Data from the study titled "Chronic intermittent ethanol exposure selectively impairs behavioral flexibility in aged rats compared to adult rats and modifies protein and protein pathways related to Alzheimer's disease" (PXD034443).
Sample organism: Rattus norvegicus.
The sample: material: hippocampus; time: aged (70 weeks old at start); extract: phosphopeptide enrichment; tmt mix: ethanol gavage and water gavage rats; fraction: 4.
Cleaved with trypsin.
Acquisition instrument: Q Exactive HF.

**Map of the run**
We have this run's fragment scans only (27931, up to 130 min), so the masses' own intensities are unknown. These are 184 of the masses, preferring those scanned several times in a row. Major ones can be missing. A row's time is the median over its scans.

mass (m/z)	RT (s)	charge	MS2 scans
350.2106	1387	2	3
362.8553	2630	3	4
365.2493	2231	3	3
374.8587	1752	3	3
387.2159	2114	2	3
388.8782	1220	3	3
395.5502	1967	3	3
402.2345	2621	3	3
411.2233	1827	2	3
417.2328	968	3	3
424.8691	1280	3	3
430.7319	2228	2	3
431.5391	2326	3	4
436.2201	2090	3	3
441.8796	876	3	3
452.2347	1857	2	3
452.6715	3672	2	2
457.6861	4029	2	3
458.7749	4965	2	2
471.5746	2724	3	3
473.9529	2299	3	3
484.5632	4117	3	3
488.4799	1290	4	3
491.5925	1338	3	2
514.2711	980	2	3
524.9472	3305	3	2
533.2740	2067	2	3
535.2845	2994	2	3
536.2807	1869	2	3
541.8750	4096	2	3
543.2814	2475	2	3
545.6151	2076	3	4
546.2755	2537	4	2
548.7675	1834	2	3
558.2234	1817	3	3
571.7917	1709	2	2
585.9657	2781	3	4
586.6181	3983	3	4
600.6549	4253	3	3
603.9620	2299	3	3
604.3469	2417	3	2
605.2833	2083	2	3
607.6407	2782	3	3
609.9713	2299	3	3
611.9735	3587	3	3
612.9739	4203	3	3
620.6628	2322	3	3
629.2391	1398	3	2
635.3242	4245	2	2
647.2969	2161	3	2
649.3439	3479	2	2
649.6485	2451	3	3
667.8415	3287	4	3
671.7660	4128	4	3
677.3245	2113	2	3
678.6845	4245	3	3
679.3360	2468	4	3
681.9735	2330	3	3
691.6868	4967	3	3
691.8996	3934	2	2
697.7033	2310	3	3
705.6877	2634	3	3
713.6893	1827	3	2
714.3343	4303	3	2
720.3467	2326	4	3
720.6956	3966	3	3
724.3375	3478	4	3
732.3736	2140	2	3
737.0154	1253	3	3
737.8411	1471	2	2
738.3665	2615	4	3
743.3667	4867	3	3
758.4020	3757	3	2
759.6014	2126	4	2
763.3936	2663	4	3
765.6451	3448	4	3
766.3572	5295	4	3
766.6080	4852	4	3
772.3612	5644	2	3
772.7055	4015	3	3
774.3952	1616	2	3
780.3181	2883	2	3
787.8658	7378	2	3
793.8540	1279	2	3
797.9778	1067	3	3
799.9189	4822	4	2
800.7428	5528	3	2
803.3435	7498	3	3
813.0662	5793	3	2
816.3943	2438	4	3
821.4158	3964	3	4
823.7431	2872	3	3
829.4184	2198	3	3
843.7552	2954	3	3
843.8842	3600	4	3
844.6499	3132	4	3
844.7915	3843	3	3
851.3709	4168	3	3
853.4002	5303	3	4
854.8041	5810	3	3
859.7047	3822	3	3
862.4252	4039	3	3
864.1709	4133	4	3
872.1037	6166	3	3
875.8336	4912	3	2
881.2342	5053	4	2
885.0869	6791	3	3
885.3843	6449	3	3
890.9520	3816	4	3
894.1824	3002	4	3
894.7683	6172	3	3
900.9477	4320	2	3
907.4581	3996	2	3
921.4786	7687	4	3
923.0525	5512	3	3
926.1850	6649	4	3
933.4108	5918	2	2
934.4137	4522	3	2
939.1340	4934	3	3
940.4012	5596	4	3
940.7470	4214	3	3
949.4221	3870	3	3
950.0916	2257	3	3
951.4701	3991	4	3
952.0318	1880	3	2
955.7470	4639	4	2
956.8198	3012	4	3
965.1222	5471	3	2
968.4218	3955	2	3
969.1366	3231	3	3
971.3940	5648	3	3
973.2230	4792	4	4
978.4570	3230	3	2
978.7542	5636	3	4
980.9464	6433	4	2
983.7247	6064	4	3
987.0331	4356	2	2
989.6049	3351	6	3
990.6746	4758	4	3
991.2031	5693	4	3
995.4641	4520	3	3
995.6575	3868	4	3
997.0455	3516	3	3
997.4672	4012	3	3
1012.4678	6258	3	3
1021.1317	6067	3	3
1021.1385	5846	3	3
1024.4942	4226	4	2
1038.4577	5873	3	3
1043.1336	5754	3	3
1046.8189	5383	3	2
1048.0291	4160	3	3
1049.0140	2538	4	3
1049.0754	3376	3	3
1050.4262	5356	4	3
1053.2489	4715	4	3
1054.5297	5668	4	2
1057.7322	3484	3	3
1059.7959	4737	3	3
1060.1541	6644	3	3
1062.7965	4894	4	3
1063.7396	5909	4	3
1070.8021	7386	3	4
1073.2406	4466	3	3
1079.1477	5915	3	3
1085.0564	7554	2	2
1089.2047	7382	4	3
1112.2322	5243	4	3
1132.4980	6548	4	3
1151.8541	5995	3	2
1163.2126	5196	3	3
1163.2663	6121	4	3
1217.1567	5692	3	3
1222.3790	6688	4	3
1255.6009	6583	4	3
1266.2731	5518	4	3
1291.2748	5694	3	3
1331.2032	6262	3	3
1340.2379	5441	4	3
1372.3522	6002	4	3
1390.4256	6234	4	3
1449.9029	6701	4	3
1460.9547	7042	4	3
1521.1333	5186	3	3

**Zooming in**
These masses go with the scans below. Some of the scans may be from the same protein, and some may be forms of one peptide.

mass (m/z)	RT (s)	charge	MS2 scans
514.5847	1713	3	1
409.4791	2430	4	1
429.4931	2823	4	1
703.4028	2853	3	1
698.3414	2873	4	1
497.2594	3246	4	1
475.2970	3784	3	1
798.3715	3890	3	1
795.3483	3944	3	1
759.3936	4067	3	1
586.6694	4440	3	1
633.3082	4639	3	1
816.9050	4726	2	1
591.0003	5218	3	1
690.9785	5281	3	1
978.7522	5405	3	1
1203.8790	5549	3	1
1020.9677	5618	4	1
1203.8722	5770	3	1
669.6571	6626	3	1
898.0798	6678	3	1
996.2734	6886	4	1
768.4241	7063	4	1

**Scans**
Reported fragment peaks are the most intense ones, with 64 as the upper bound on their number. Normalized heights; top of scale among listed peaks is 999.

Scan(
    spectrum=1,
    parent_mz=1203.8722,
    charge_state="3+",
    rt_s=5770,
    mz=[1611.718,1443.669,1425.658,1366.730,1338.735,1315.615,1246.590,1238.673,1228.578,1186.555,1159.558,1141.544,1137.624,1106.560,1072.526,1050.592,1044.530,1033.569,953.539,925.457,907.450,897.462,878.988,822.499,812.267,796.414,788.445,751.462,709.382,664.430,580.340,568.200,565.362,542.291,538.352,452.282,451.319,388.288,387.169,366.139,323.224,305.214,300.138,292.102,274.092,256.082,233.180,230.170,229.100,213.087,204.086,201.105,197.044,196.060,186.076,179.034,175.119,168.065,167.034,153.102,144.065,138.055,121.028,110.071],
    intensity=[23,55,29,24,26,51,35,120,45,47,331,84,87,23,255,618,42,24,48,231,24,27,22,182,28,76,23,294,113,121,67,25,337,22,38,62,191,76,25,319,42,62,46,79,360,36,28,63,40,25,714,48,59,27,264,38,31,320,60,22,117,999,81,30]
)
Annotated peaks:
451.32  y1 +K[+304.2071]
565.36  y2 +N
664.43  y3 +V
751.46  y4 +S
822.50  y5 +A
953.54  y6 +M
1050.59  y7 +P
1137.62  y8 +S
1238.67  y9 +T
1366.73  y10 +Q
452.28  b1 +[+304.2071]-F
580.34  b2 +Q
709.38  b3 +E
796.41  b4 +S
925.46  b5 +E
1072.53  b6 +F
1159.56  b7 +S
1246.59  b8 +S
1033.57  y7-NH3
907.45  b5-H2O
1141.54  b7-H2O
1228.58  b8-H2O
1315.62  b9-H3PO4
1443.67  b10-H3PO4
897.46  a5
1044.53  a6
201.11  internal PM-CO
229.10  internal PM
300.14  internal PMA
387.17  internal SPMA
305.21  intact tag
Possible sequences: {"[+304.2071]-FQESEFSSS[+79.9663]QGEDENSAQTSPMASVNK[+304.2071]": "medium, 65%", "[+304.2071]-FQESEFSSSQGEDENS[+79.9663]AQTSPMASVNK[+304.2071]": "very low, 25%"}
From: Family with sequence similarity 169, member A (Fam169a, A0A8I6G2A6)

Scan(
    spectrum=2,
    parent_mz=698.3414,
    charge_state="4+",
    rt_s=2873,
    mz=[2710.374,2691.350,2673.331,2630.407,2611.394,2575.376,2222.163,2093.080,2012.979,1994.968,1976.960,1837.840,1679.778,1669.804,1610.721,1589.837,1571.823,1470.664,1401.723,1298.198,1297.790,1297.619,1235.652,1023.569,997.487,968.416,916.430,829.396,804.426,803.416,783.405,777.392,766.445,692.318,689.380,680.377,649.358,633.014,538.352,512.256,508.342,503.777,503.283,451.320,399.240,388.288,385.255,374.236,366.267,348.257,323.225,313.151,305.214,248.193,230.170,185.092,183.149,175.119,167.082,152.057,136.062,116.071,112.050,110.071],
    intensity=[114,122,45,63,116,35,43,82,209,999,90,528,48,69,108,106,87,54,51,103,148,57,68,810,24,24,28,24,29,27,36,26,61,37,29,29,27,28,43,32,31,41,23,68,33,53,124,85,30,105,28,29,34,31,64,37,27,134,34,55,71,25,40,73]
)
Annotated peaks:
175.12  y1 +R
385.26  y3 +PL
399.24  y6^2+ +QQR
1023.57  y8 +PE
1235.65  y10 +PD
503.28  y8-H2O^2+
503.78  y8-NH3^2+
1401.72  y12-H3PO4
1669.80  b12-H3PO4
110.07  H immonium
305.21  intact tag
Possible sequences: {"[+304.2071]-S[+79.9663]PITTNHRPS[+79.9663]PDPEQQRPLR": "medium, 80%"}
From: ETS variant transcription factor 6 (Etv6, F7FKU1), if the peptide is right

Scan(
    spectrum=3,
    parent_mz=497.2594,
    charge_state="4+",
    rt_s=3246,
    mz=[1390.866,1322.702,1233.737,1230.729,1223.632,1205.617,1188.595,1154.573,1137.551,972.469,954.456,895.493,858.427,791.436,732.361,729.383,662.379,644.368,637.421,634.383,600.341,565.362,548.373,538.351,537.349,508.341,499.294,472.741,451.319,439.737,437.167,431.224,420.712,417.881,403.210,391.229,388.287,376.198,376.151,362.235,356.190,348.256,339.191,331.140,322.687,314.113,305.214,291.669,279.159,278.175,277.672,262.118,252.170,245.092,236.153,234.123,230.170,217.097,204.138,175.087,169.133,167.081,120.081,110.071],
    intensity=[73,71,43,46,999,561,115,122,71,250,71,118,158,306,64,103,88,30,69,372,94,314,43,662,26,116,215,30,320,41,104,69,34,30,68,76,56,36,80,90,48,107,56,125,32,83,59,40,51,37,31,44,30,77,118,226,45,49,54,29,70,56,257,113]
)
Annotated peaks:
451.32  y1 +K[+304.2071]
538.35  y2 +S
637.42  y3 +V
362.24  b1 +[+304.2071]-G
499.29  b2 +H
600.34  b3 +T
729.38  b4 +E
858.43  b5 +E
972.47  b6 +N
291.67  b3-H2O^2+
356.19  b4-H2O^2+
420.71  b5-H2O^2+
954.46  b6-H2O
1154.57  b8-H3PO4
110.07  H immonium
305.21  intact tag
Possible sequences: {"[+304.2071]-GHTEENLS[+79.9663]PVSK[+304.2071]": "high, 99%"}
From: Family with sequence similarity 169, member A (Fam169a, A0A8I6G2A6)

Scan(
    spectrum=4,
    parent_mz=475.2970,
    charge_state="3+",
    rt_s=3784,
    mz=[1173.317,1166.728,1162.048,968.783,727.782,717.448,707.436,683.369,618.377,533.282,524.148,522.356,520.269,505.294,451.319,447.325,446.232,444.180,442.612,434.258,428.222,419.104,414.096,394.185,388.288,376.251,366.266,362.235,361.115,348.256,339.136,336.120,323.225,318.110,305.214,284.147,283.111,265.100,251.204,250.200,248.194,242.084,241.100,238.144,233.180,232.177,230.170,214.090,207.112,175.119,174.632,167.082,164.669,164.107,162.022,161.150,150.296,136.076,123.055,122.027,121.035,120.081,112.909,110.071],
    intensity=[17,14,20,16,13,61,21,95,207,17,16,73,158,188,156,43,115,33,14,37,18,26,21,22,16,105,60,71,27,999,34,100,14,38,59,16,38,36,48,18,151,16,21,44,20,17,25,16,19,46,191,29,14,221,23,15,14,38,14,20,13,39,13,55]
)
Annotated peaks:
451.32  y1 +K[+304.2071]
522.36  y2 +A
707.44  y4 +NA
434.26  b1 +[+304.2071]-E
505.29  b2 +A
618.38  b3 +I
717.45  b4 +V
305.21  intact tag
Possible sequences: {"[+304.2071]-EAIVNAAK[+304.2071]": "high, 99%"}
From: Copine-5 (Cpne5, A0A8I6A0U5)

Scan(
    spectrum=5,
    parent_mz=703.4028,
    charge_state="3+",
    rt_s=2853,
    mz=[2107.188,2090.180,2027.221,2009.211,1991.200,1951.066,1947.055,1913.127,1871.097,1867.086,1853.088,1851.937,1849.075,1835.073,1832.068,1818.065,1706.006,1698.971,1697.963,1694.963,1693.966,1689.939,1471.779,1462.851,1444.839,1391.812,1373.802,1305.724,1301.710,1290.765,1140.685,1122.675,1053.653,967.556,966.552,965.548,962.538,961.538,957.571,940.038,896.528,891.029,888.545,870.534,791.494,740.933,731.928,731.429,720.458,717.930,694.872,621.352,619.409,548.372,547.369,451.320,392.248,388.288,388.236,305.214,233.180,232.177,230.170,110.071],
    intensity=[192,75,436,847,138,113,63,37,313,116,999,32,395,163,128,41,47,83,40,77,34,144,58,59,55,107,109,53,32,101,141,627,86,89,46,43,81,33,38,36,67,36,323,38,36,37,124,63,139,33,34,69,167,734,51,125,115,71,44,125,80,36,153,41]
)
Annotated peaks:
451.32  y1 +K[+304.2071]
548.37  y2 +P
619.41  y3 +A
720.46  y4 +T
791.49  y5 +A
888.55  y6 +P
392.25  b1 +[+304.2071]-S
621.35  b3 +TQ
1053.65  b4 +K[+304.2071]
694.87  b7^2+ +S[+79.9663]PA
870.53  y6-H2O
957.57  y7-H3PO4
1122.68  b5-H3PO4
1290.77  b7-H3PO4
1391.81  b8-H3PO4
1471.78  b8-H2O
1462.85  b9-H3PO4
731.93  b9-H3PO4^2+
305.21  intact tag
Possible sequences: {"[+304.2071]-STQK[+304.2071]S[+79.9663]PATAPK[+304.2071]": "high, 99%"}
From: Rho GTPase activating protein 1 (Arhgap1, A0A0G2JYR5)

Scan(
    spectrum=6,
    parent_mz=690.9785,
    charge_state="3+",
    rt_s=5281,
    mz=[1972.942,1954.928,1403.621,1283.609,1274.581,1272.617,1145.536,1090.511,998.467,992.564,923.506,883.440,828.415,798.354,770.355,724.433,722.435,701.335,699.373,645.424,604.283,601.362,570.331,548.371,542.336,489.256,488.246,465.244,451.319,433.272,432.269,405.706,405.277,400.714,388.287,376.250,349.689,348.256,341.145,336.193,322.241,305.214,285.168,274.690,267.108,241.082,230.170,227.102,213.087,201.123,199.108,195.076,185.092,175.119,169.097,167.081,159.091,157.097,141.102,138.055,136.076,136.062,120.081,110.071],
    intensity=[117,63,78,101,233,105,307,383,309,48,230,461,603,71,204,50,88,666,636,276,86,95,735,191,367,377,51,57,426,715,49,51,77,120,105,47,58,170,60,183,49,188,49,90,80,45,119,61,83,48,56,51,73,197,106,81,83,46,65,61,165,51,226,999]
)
Annotated peaks:
175.12  y1 +R
489.26  y3 +QW
604.28  y4 +D
701.34  y5 +P
433.27  b1 +[+304.2071]-Q
570.33  b2 +H
699.37  b3 +E
828.42  b4 +E
488.25  b5^2+ +F
1090.51  b6 +D
770.36  y6-H3PO4
883.44  y7-H3PO4
998.47  y8-H3PO4
1145.54  y9-H3PO4
1274.58  y10-H3PO4
1403.62  y11-H3PO4
405.71  b4-H2O^2+
1272.62  b8-H3PO4
405.28  a1
542.34  a2
185.09  internal PD-CO
213.09  internal PD
267.11  internal HE
341.15  internal PDQ
110.07  H immonium
120.08  F immonium
159.09  W immonium
305.21  intact tag
Possible sequences: {"[+304.2071]-QHEEFDLS[+79.9663]PDQWR": "high, 99%"}
From: Telomerase-binding protein EST1A (Smg6, A6HGP2)

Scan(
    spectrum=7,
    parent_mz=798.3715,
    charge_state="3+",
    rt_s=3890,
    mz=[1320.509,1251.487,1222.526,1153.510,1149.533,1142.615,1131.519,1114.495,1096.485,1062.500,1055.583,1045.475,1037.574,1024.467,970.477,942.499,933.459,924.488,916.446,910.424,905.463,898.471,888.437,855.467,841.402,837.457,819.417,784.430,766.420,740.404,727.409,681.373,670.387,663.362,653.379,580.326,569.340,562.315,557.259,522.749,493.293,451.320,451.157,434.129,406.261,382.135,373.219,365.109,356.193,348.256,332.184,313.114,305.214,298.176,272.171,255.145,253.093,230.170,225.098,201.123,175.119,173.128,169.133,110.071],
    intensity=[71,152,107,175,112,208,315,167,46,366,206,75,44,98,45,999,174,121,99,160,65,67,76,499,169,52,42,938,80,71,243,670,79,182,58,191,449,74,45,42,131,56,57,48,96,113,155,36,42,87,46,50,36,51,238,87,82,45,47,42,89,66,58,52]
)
Annotated peaks:
175.12  y1 +R
272.17  y2 +P
373.22  y3 +T
569.34  y5 +PV
670.39  y6 +T
727.41  y7 +G
784.43  y8 +G
855.47  y9 +A
942.50  y10 +S
1055.58  y11 +L
1142.62  y12 +S
406.26  b1 +[+304.2071]-T
493.29  b2 +S
580.33  b3 +S
681.37  b4 +T
841.40  b5 +C[+57.0215]
1251.49  b8 +S[+79.9663]NE
255.15  y2-NH3
356.19  y3-NH3
766.42  y8-H2O
837.46  y9-H2O
924.49  y10-H2O
1037.57  y11-H2O
562.32  b3-H2O
663.36  b4-H2O
910.42  b6-H3PO4
1024.47  b7-H3PO4
1153.51  b8-H3PO4
1320.51  b9-H2O
653.38  a4
173.13  internal SL-CO
201.12  internal SL
298.18  internal TPV
305.21  intact tag
Possible sequences: {"[+304.2071]-TSSTC[+57.0215]S[+79.9663]NESLSAGGTPVTPR": "high, 98%"}
From: TBC1 domain family member 4 (Tbc1d4, D3ZGN0)

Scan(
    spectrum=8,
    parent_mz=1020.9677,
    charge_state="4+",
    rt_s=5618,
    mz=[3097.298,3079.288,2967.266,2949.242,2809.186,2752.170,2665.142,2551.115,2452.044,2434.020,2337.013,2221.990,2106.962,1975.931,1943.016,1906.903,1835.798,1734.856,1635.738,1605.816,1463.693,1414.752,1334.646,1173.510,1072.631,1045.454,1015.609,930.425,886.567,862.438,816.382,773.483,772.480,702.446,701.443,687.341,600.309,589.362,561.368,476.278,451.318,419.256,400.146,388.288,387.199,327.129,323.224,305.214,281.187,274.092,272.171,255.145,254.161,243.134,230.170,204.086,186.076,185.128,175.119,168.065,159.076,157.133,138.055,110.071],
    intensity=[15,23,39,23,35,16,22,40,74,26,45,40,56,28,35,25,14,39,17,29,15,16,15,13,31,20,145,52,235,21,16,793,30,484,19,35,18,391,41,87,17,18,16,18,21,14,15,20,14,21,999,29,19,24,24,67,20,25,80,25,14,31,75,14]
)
Annotated peaks:
175.12  y1 +R
272.17  y2 +P
387.20  y3 +D
600.31  y5 +NV
687.34  y6 +S
816.38  y7 +E
930.43  y8 +N
1045.45  y9 +D
1173.51  y10 +Q
1605.82  y11 +K[+304.2071]
1734.86  y12 +E
1906.90  y14 +GD
419.26  b1 +[+304.2071]-N
476.28  b2 +G
589.36  b3 +I
702.45  b4 +L
773.48  b5 +A
886.57  b6 +I
1015.61  b7 +E
1072.63  b8 +G
254.16  y2-H2O
255.15  y2-NH3
1975.93  y15-H3PO4
2106.96  y16-H3PO4
2221.99  y17-H3PO4
2337.01  y18-H3PO4
2452.04  y19-H3PO4
2551.12  y20-H3PO4
3097.30  y26-H3PO4
1414.75  b12-H2O
561.37  a3
157.13  internal LA-CO
159.08  internal GT
185.13  internal LA
243.13  internal IE
305.21  intact tag
Possible sequences: {"[+304.2071]-NGILAIEGTGSDVDDDMS[+79.9663]GDEK[+304.2071]QDNESNVDPR": "high, 99%"}
From: ubiquitinyl hydrolase 1 (Usp9x, A0A0G2K2C7)

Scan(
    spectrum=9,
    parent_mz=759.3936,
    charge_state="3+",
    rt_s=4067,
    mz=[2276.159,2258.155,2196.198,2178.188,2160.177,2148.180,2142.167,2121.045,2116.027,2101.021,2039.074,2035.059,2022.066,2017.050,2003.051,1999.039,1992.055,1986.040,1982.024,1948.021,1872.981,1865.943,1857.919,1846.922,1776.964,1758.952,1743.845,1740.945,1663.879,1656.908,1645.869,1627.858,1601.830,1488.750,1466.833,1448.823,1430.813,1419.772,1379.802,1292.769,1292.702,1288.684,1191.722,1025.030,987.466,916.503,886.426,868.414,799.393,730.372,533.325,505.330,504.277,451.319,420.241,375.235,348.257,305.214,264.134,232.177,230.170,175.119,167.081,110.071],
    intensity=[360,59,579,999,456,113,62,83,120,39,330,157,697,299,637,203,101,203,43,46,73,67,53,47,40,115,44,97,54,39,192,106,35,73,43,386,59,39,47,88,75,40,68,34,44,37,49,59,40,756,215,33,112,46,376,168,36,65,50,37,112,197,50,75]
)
Annotated peaks:
175.12  y1 +R
375.24  y3 +SI
504.28  y4 +E
730.37  y6 +PE
1743.85  y12
420.24  b1 +[+304.2071]-D
533.33  b2 +I
1191.72  b5 +PEK[+304.2071]
1292.77  b6 +T
1379.80  b7 +S
799.39  y7-H3PO4
886.43  y8-H3PO4
987.47  y9-H3PO4
1419.77  y10-H3PO4
1645.87  y12-H3PO4
1758.95  y13-H3PO4
1448.82  b8-H3PO4
505.33  a2
2276.16  prec
305.21  intact tag
Possible sequences: {"[+304.2071]-DIPEK[+304.2071]TSS[+79.9663]PEESIR": "high, 98%"}
From: Talin 2 (Tln2, D3ZA84)

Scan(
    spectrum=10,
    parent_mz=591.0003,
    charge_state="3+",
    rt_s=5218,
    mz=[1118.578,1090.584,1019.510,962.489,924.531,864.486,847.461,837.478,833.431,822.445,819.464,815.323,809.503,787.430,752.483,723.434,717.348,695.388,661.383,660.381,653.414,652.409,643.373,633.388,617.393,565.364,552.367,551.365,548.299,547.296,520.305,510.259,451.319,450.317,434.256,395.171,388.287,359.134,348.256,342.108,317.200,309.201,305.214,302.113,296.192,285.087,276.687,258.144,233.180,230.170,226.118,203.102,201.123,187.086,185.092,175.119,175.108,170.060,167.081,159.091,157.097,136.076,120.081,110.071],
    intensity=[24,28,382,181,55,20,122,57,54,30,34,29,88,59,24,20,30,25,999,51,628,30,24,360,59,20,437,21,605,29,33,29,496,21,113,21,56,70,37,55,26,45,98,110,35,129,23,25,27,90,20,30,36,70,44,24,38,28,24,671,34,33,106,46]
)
Annotated peaks:
451.32  y1 +K[+304.2071]
552.37  y2 +T
276.69  y2^2+
653.41  y3 +T
752.48  y4 +V
809.50  y5 +G
924.53  y6 +D
434.26  b1 +[+304.2071]-E
548.30  b2 +N
661.38  b3 +I
847.46  b4 +W
962.49  b5 +D
1019.51  b6 +G
1118.58  b7 +V
547.30  y7-NH3^2+
643.37  b3-H2O
520.31  a2
633.39  a3
819.46  a4
1090.58  a7
157.10  internal GV
175.11  internal TT-CO
185.09  internal TT-H2O
201.12  internal VT
203.10  internal TT
258.14  internal GVT
302.11  internal WD
359.13  internal WDG
159.09  W immonium
305.21  intact tag
Possible sequences: {"[+304.2071]-ENIWDGVTTK[+304.2071]": "high, 99%"}
From: Protein kinase C beta type (Prkcb, P68403)

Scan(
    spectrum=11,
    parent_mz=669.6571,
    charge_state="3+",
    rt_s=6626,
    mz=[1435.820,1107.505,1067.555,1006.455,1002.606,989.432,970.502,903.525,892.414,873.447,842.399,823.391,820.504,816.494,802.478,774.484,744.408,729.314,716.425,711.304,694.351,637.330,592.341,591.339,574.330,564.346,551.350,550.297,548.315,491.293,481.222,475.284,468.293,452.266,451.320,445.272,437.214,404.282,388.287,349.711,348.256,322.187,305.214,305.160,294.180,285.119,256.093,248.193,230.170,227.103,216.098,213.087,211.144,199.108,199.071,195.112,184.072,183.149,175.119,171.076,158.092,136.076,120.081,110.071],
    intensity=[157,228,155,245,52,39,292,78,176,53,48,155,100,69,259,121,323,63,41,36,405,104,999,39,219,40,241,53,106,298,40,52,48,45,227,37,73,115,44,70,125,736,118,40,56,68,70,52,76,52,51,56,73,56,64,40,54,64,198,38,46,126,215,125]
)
Annotated peaks:
175.12  y1 +R
322.19  y2 +F
437.21  y3 +D
550.30  y4 +L
637.33  y5 +S
694.35  y6 +G
823.39  y7 +E
491.29  b1 +[+304.2071]-W
592.34  b2 +T
802.48  b4 +PL
903.53  b5 +T
158.09  y1-NH3
305.16  y2-NH3
892.41  y8-H3PO4
1006.46  y9-H3PO4
1107.51  y10-H3PO4
574.33  b2-H2O
564.35  a2
774.48  a4
183.15  internal PL-CO
199.11  internal TP
211.14  internal PL
216.10  internal TN
120.08  F immonium
305.21  intact tag
Possible sequences: {"[+304.2071]-WTPLTNS[+79.9663]EGSLDFR": "high, 99%"}
From: Rap guanine nucleotide exchange factor 3 (Rapgef3, Q9Z1C8)

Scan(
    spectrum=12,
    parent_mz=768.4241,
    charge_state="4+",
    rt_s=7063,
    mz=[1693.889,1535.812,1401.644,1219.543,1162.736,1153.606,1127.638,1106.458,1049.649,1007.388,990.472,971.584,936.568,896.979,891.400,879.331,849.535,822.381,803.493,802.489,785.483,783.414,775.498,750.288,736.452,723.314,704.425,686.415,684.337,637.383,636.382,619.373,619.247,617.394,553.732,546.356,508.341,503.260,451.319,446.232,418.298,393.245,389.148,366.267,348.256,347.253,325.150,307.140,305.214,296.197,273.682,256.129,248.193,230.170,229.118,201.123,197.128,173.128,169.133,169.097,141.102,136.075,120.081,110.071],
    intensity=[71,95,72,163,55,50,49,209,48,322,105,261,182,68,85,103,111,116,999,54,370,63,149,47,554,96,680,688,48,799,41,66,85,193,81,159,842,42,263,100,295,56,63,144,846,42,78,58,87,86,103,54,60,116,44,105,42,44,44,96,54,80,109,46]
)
Annotated peaks:
451.32  y1 +K[+304.2071]
508.34  y2 +G
637.38  y3 +E
736.45  y4 +V
849.54  y5 +L
936.57  y6 +S
1049.65  y7 +L
1162.74  y8 +L
418.30  b1 +[+304.2071]-I
546.36  b2 +Q
617.39  b3 +A
704.43  b4 +S
803.49  b5 +V
971.58  b7 +PA
619.37  y3-H2O
686.42  b4-H2O
785.48  b5-H2O
1127.64  b9-H3PO4
775.50  a5
141.10  internal PA-CO
169.10  internal PA
169.13  internal VP-CO
173.13  internal LS-CO
197.13  internal VP
201.12  internal LS
229.12  internal VE
256.13  internal PAS
389.15  internal MEQ
619.25  internal PASS[+79.9663]PV
684.34  internal PVMEQV
305.21  intact tag
Possible sequences: {"[+304.2071]-IQASVPASS[+79.9663]PVMEQVLLSLVEGK[+304.2071]": "medium, 80%", "[+304.2071]-IQASVPAS[+79.9663]SPVMEQVLLSLVEGK[+304.2071]": "very low, 15%"}
From: NCK interacting protein with SH3 domain (Nckipsd, D3ZWX4)

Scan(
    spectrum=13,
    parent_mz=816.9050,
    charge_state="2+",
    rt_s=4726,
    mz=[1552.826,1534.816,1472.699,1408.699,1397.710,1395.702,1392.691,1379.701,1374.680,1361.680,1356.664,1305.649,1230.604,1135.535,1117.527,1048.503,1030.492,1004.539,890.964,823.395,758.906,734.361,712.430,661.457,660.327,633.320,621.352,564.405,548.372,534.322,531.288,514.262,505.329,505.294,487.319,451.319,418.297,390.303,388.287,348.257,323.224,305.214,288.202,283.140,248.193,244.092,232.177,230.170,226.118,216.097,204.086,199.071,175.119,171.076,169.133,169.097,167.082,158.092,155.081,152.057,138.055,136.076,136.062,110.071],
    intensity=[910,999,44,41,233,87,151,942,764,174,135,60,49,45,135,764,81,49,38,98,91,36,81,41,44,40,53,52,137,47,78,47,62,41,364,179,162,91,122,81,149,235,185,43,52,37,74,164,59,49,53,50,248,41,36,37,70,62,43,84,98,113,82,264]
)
Annotated peaks:
175.12  y1 +R
288.20  y2 +I
531.29  y4 +NE
660.33  y5 +E
823.40  y6 +Y
1048.50  y8 +PQ
418.30  b1 +[+304.2071]-L
158.09  y1-NH3
514.26  y4-NH3
1030.49  y8-H2O
1117.53  y9-H3PO4
487.32  b2-H3PO4
712.43  b4-H3PO4
1004.54  b6-H3PO4
390.30  a1
136.08  Y immonium
305.21  intact tag
Possible sequences: {"[+304.2071]-LS[+79.9663]PQYENEIR": "high, 99%"}
From: TBC1 domain family member 4 (Tbc1d4, D3ZGN0)

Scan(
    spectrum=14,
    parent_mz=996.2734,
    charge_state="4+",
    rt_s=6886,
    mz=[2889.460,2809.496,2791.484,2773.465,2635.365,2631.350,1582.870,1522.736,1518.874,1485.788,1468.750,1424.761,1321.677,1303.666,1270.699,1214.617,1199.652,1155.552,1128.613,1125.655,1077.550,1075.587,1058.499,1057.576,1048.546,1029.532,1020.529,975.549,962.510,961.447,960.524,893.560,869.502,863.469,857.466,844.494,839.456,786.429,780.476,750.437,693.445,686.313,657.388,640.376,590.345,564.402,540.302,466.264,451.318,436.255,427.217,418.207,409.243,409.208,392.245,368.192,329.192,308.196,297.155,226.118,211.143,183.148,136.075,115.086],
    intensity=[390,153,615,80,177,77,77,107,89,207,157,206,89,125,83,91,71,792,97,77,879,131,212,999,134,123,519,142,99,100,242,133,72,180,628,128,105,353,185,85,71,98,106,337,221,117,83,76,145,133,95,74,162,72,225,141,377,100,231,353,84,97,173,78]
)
Annotated peaks:
329.19  y3 +PGR
640.38  y6 +PTL
961.45  y9 +PGS[+79.9663]
1058.50  y10 +P
1155.55  y11 +P
1522.74  y15
392.25  b1 +[+304.2071]-S
657.39  b4 +PPA
786.43  b5 +E
857.47  b6 +A
1020.53  b7 +Y
1077.55  b8 +G
1485.79  b12
863.47  y9-H3PO4
960.52  y10-H3PO4
1057.58  y11-H3PO4
1128.61  y12-H3PO4
1199.65  y13-H3PO4
1424.76  y15-H3PO4
839.46  b6-H2O
2809.50  b25-H2O
183.15  internal PL-CO
211.14  internal PL
226.12  internal PQ
297.16  internal PQA
308.20  internal PPL
368.19  internal PQAA
409.24  internal PPLT
427.22  internal PLSE
436.26  internal PQPL
466.26  internal PTLPG
540.30  internal PLSEL
136.08  Y immonium
Possible sequences: {"[+304.2071]-SPPAEAYGPPLTPQPLPLSELPQAAPPPGS[+79.9663]PTLPGR": "fairly high, 90%"}
From: MKL1-elongated derivative of yield protein (MELODY, T2HRH7)

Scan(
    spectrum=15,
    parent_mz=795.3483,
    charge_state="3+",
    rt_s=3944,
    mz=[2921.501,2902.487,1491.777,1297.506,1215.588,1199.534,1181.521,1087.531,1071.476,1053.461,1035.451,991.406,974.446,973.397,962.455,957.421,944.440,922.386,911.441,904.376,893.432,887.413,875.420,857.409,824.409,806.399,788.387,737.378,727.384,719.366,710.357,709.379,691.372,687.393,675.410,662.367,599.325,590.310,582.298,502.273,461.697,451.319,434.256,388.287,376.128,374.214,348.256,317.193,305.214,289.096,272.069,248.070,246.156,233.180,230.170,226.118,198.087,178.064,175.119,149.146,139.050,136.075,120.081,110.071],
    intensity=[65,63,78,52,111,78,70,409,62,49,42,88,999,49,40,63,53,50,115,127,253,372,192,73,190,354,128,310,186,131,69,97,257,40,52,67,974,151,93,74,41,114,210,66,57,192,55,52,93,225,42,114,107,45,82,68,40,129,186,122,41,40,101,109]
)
Annotated peaks:
175.12  y1 +R
246.16  y2 +A
317.19  y3 +A
374.21  y4 +G
502.27  y5 +Q
599.33  y6 +P
727.38  y7 +Q
887.41  y8 +C[+57.0215]
974.45  y9 +S
1087.53  y10 +L
1215.59  y11 +Q
434.26  b1 +[+304.2071]-E
922.39  b5
1297.51  b8 +SC[+57.0215]Q
582.30  y6-NH3
710.36  y7-NH3
957.42  y9-NH3
590.31  b3-H3PO4
737.38  b4-H3PO4
824.41  b5-H3PO4
904.38  b5-H2O
911.44  b6-H3PO4
991.41  b6-H2O
1071.48  b7-H3PO4
1199.53  b8-H3PO4
226.12  internal QP
248.07  internal SC[+57.0215]
289.10  internal C[+57.0215]Q
376.13  internal SC[+57.0215]Q
120.08  F immonium
305.21  intact tag
Possible sequences: {"[+304.2071]-ESS[+79.9663]FSSC[+57.0215]QLSC[+57.0215]QPQGAAR": "low, 50%", "[+304.2071]-ES[+79.9663]SFSSC[+57.0215]QLSC[+57.0215]QPQGAAR": "low, 45%"}
From: MKL1-elongated derivative of yield protein (MELODY, T2HRH7)

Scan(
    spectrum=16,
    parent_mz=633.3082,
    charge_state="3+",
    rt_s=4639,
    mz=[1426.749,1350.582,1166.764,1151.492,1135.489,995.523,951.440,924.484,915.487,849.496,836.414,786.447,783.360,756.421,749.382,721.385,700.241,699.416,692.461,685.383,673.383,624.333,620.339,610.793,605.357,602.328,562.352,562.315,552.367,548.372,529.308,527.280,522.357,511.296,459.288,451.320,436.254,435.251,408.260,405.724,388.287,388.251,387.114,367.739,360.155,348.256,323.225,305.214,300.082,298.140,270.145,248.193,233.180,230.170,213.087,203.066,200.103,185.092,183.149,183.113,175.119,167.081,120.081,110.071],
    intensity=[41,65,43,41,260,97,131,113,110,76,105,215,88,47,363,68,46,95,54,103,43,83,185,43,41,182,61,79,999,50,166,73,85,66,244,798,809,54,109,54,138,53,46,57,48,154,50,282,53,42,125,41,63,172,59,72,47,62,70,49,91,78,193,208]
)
Annotated peaks:
451.32  y1 +K[+304.2071]
552.37  y2 +T
436.25  b1 +[+304.2071]-M
620.34  b3 +PS
749.38  b4 +E
836.41  b5 +S
951.44  b6 +D
367.74  y4-H3PO4^2+
849.50  y5-H3PO4
602.33  b3-H2O
1135.49  b8-H3PO4
408.26  a1
721.39  a4
167.08  internal PS-H2O
185.09  internal PS
203.07  internal SD
305.21  intact tag
Possible sequences: {"[+304.2071]-MPSESDDS[+79.9663]LTK[+304.2071]": "high, 99%"}
From: Ral GTPase-activating protein subunit alpha-1 (Ralgapa1, O55007)

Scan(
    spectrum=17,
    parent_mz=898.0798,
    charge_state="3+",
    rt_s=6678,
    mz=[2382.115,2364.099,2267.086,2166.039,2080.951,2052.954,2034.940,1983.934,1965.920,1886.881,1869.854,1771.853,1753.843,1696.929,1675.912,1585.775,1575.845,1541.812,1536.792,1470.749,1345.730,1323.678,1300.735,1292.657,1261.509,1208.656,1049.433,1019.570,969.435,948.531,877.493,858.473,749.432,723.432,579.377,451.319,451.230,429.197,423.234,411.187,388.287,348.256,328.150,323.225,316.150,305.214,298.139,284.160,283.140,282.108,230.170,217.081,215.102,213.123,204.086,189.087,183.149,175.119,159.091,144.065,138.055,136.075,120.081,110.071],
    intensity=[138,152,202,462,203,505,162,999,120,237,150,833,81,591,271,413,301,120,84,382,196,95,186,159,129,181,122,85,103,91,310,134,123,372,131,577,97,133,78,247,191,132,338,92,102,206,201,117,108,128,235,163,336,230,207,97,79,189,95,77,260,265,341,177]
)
Annotated peaks:
451.32  y1 +K[+304.2071]
579.38  y2 +Q
723.43  y4 +GS
1208.66  y8
1323.68  y9 +D
1470.75  y10 +F
1585.78  y11 +D
1771.85  y12 +W
1886.88  y13 +D
1983.93  y14 +P
213.12  b2 +[+42.0106]-AV
328.15  b3 +D
429.20  b4 +T
1753.84  y12-H2O
1869.85  y13-NH3
1965.92  y14-H2O
2052.95  y15-H3PO4
2166.04  y16-H3PO4
2267.09  y17-H3PO4
2382.12  y18-H3PO4
411.19  b4-H2O
189.09  internal DT-CO
215.10  internal VD
217.08  internal DT
298.14  internal VDT-H2O
316.15  internal VDT
120.08  F immonium
159.09  W immonium
305.21  intact tag
Possible sequences: {"[+42.0106]-AVDTLS[+79.9663]PDWDFDRVDDGSQK[+304.2071]": "fairly high, 90%"}
From: WASH complex subunit 4 (Washc4, A0ABK0LHS6)
Another precursor seems to contribute: [+304.2071]-DGK[+304.2071]DYIFEVMDC[+57.0215]SMPLIGEHQVEDR (4+, m/z 898.69): y1 175.12, y8 969.44, y11 1292.66, b6 1300.74, b9 1675.91

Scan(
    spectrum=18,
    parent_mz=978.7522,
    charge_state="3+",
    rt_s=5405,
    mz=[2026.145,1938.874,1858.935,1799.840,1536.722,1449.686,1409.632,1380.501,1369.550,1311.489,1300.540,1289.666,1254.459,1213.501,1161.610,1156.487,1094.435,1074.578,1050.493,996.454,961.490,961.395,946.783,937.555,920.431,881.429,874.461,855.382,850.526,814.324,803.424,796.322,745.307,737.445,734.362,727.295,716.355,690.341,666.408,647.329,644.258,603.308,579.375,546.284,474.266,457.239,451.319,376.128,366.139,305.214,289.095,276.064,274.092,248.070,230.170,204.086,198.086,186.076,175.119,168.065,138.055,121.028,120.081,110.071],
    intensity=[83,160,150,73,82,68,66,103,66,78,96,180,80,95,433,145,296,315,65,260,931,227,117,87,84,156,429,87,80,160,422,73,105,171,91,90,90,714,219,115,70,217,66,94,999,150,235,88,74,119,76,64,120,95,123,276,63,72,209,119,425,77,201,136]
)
Annotated peaks:
175.12  y1 +R
474.27  y4 +PTT
603.31  y5 +E
690.34  y6 +S
803.42  y7 +L
874.46  y8 +A
961.49  y9 +S
1074.58  y10 +L
1161.61  y11 +S
1289.67  y12 +Q
1449.69  y13 +C[+57.0215]
1536.72  y14 +S
644.26  b3 +[+304.2071]-GS[+79.9663]D
745.31  b4 +T
1094.44  b7 +SFD
1254.46  b8 +C[+57.0215]
1311.49  b9 +G
457.24  y4-NH3
546.28  b3-H3PO4
647.33  b4-H3PO4
727.30  b4-H2O
734.36  b5-H3PO4
814.32  b5-H2O
881.43  b6-H3PO4
961.40  b6-H2O
996.45  b7-H3PO4
1156.49  b8-H3PO4
1213.50  b9-H3PO4
1300.54  b10-H3PO4
1380.50  b10-H2O
248.07  internal SC[+57.0215]
276.06  internal DC[+57.0215]
289.10  internal C[+57.0215]Q
376.13  internal SC[+57.0215]Q
120.08  F immonium
305.21  intact tag
Possible sequences: {"[+304.2071]-GS[+79.9663]DTSFDC[+57.0215]GSSC[+57.0215]QSLSALSEPTTR": "high, 99%"}
From: Zinc finger, DBF-type containing 2 (Zdbf2, D4A582)

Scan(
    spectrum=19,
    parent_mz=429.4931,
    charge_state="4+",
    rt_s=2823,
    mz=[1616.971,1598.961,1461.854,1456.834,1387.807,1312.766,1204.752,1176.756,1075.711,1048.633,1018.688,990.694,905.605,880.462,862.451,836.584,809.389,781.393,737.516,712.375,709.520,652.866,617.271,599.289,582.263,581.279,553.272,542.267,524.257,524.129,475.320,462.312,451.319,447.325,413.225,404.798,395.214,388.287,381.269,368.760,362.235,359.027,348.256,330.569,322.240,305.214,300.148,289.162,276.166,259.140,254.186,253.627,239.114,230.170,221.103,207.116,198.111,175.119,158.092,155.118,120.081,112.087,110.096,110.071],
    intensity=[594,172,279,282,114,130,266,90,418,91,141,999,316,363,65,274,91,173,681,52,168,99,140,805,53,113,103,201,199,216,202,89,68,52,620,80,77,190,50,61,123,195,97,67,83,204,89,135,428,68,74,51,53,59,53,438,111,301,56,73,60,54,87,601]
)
Annotated peaks:
175.12  y1 +R
276.17  y2 +T
413.23  y3 +H
207.12  y3^2+
542.27  y4 +E
599.29  y5 +G
300.15  y5^2+
712.38  y6 +L
737.52  b1 +[+304.2071]-K[+304.2071]
836.58  b2 +V
158.09  y1-NH3
259.14  y2-NH3
395.21  y3-H2O
198.11  y3-H2O^2+
524.26  y4-H2O
581.28  y5-H2O
582.26  y5-NH3
781.39  y7-H3PO4
880.46  y8-H3PO4
905.61  b3-H3PO4
1018.69  b4-H3PO4
1075.71  b5-H3PO4
1204.75  b6-H3PO4
709.52  a1
221.10  internal HT-H2O
239.11  internal HT
110.07  H immonium
112.09  R-NH3 immonium
305.21  intact tag
Possible sequences: {"[+304.2071]-K[+304.2071]VS[+79.9663]LGEHTR": "high, 99%"}
From: Rho GTPase-activating protein 20 (Arhgap20, Q6REY9)

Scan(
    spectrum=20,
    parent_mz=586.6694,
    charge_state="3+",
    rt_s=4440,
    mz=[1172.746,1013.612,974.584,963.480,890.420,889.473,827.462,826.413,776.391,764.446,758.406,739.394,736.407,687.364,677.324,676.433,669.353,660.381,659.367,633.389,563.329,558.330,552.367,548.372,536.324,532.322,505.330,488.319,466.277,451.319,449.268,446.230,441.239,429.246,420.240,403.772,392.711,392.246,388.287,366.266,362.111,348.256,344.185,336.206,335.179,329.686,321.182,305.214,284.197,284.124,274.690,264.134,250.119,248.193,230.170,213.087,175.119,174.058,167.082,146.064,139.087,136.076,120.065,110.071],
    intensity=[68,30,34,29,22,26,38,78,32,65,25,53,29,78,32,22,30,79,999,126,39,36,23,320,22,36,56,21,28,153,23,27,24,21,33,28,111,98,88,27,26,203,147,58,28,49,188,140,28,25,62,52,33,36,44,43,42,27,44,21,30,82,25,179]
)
Annotated peaks: no assignments
Possible sequences: none found

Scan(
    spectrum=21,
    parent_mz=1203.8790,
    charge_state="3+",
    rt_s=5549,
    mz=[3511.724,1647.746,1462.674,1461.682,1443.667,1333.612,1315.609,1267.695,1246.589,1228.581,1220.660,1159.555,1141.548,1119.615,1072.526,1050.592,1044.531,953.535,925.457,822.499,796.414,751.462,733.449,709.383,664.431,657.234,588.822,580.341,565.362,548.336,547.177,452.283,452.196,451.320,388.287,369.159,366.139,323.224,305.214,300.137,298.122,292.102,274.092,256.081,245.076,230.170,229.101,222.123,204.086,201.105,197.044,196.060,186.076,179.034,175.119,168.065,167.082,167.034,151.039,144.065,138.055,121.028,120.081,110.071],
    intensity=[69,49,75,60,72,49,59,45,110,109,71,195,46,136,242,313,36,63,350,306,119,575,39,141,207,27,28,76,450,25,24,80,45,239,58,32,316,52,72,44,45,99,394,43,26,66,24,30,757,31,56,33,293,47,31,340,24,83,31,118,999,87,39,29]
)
Annotated peaks:
451.32  y1 +K[+304.2071]
565.36  y2 +N
664.43  y3 +V
751.46  y4 +S
822.50  y5 +A
953.54  y6 +M
1050.59  y7 +P
452.28  b1 +[+304.2071]-F
580.34  b2 +Q
709.38  b3 +E
796.41  b4 +S
925.46  b5 +E
1072.53  b6 +F
1159.56  b7 +S
1246.59  b8 +S
1333.61  b9 +S
1461.68  b10 +Q
1647.75  b12 +GE
548.34  y2-NH3
733.45  y4-H2O
1119.62  y8-H3PO4
1220.66  y9-H3PO4
1141.55  b7-H2O
1228.58  b8-H2O
1315.61  b9-H2O
1443.67  b10-H2O
1044.53  a6
201.11  internal PM-CO
229.10  internal PM
245.08  internal ED
300.14  internal PMA
120.08  F immonium
305.21  intact tag
1462.67  b10 iso1
Possible sequences: {"[+304.2071]-FQESEFSSSQGEDENSAQTS[+79.9663]PMASVNK[+304.2071]": "high, 98%"}
From: Family with sequence similarity 169, member A (Fam169a, A0A8I6G2A6)

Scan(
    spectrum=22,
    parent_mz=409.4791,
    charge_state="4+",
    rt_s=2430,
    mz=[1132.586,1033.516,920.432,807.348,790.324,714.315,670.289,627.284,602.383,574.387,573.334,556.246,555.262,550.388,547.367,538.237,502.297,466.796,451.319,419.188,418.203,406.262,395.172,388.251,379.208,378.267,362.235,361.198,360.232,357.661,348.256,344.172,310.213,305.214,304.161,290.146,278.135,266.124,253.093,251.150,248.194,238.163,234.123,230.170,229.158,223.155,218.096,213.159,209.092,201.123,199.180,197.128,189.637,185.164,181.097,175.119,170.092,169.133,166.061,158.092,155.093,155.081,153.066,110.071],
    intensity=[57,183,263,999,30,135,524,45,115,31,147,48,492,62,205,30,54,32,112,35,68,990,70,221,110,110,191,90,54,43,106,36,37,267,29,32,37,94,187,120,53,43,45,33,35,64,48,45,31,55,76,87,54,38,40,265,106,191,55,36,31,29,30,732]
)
Annotated peaks:
175.12  y1 +R
304.16  y2 +E
418.20  y3 +N
555.26  y4 +H
278.14  y4^2+
670.29  y5 +D
807.35  y6 +H
920.43  y7 +L
1033.52  y8 +L
1132.59  y9 +V
406.26  b1 +[+304.2071]-T
602.38  b3 +PV
158.09  y1-NH3
538.24  y4-NH3
790.32  y6-NH3
395.17  y6-H2O^2+
378.27  a1
574.39  a3
169.13  internal PV-CO
185.16  internal VL-CO
197.13  internal PV
213.16  internal VL
223.16  internal LH-CO
251.15  internal LH
253.09  internal HD
310.21  internal PVL
110.07  H immonium
305.21  intact tag
Possible sequences: {"[+304.2071]-TPVLLHDHNER": "high, 99%"}
From: Aminoacylase-1A (Acy1a, Q6AYS7) (or a close relative)

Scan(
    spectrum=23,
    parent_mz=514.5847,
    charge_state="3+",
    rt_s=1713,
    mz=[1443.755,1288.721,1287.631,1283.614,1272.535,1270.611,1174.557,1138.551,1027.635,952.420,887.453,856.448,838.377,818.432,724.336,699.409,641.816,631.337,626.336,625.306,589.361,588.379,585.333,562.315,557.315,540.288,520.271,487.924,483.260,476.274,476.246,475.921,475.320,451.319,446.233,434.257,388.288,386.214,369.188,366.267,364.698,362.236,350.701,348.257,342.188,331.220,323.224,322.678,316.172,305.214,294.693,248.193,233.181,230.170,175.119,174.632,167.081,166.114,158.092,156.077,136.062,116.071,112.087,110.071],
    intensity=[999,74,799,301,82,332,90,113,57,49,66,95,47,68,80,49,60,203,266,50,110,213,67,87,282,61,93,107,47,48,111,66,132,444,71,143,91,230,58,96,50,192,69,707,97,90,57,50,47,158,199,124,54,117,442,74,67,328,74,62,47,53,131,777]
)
Annotated peaks:
175.12  y1 +R
331.22  y2 +R
166.11  y2^2+
557.32  y4 +PE
362.24  b1 +[+304.2071]-G
475.32  b2 +L
589.36  b3 +N
818.43  b5 +ND
158.09  y1-NH3
540.29  y4-NH3
626.34  y5-H3PO4
887.45  b6-H3PO4
112.09  R-NH3 immonium
305.21  intact tag
Possible sequences: {"[+304.2071]-GLNNDS[+79.9663]PERR": "high, 99%"}
From: SLIT-ROBO Rho GTPase-activating protein 1 (Srgap1, F1M287)

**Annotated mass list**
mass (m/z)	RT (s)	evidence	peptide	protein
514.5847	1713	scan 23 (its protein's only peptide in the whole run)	[+304.2071]-GLNNDS[+79.9663]PERR	Srgap1 (rests on one peptide)
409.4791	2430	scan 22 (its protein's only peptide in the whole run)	[+304.2071]-TPVLLHDHNER	Acy1a (or a close relative) (rests on one peptide)
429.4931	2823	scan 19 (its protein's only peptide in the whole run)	[+304.2071]-K[+304.2071]VS[+79.9663]LGEHTR	Arhgap20 (rests on one peptide)
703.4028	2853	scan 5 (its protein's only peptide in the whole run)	[+304.2071]-STQK[+304.2071]S[+79.9663]PATAPK[+304.2071]	Arhgap1 (rests on one peptide)
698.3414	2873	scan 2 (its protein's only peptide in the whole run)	[+304.2071]-S[+79.9663]PITTNHRPS[+79.9663]PDPEQQRPLR (uncertain)	Etv6, if the peptide is right (rests on one peptide)
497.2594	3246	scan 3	[+304.2071]-GHTEENLS[+79.9663]PVSK[+304.2071]	Fam169a
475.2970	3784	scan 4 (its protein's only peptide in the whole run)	[+304.2071]-EAIVNAAK[+304.2071]	Cpne5 (rests on one peptide)
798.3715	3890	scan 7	[+304.2071]-TSSTC[+57.0215]S[+79.9663]NESLSAGGTPVTPR	Tbc1d4
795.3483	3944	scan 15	[+304.2071]-ESS[+79.9663]FSSC[+57.0215]QLSC[+57.0215]QPQGAAR (site uncertain)	MELODY
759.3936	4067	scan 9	[+304.2071]-DIPEK[+304.2071]TSS[+79.9663]PEESIR	Tln2
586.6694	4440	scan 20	unknown	-
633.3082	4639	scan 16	[+304.2071]-MPSESDDS[+79.9663]LTK[+304.2071]	Ralgapa1
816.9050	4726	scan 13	[+304.2071]-LS[+79.9663]PQYENEIR	Tbc1d4
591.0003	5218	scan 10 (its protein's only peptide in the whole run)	[+304.2071]-ENIWDGVTTK[+304.2071]	Prkcb (rests on one peptide)
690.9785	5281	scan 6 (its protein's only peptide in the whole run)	[+304.2071]-QHEEFDLS[+79.9663]PDQWR	Smg6 (rests on one peptide)
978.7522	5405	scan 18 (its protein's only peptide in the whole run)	[+304.2071]-GS[+79.9663]DTSFDC[+57.0215]GSSC[+57.0215]QSLSALSEPTTR	Zdbf2 (rests on one peptide)
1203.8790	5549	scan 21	[+304.2071]-FQESEFSSSQGEDENSAQTS[+79.9663]PMASVNK[+304.2071]	Fam169a
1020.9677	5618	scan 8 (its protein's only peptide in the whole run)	[+304.2071]-NGILAIEGTGSDVDDDMS[+79.9663]GDEK[+304.2071]QDNESNVDPR	Usp9x (rests on one peptide)
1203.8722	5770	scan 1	[+304.2071]-FQESEFSSS[+79.9663]QGEDENSAQTSPMASVNK[+304.2071] (site uncertain)	Fam169a
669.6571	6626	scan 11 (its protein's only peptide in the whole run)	[+304.2071]-WTPLTNS[+79.9663]EGSLDFR	Rapgef3 (rests on one peptide)
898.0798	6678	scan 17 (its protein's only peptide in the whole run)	[+42.0106]-AVDTLS[+79.9663]PDWDFDRVDDGSQK[+304.2071]	Washc4 (rests on one peptide)
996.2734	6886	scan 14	[+304.2071]-SPPAEAYGPPLTPQPLPLSELPQAAPPPGS[+79.9663]PTLPGR	MELODY
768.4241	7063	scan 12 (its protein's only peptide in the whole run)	[+304.2071]-IQASVPASS[+79.9663]PVMEQVLLSLVEGK[+304.2071] (site uncertain)	Nckipsd (rests on one peptide)

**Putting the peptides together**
- Scans 1, 3 and 21: 2 peptides of Family with sequence similarity 169, member A (Fam169a, A0A8I6G2A6). These scans cover residues 343-369 and 506-517 of its 666 residues.
- Scans 7 and 13: 2 peptides of TBC1 domain family member 4 (Tbc1d4, D3ZGN0). These scans cover residues 733-742 and 758-777 of its 1308 residues.
- Scans 14 and 15: 2 peptides of MKL1-elongated derivative of yield protein (MELODY, T2HRH7). These scans cover residues 686-703 and 885-920 of its 1038 residues.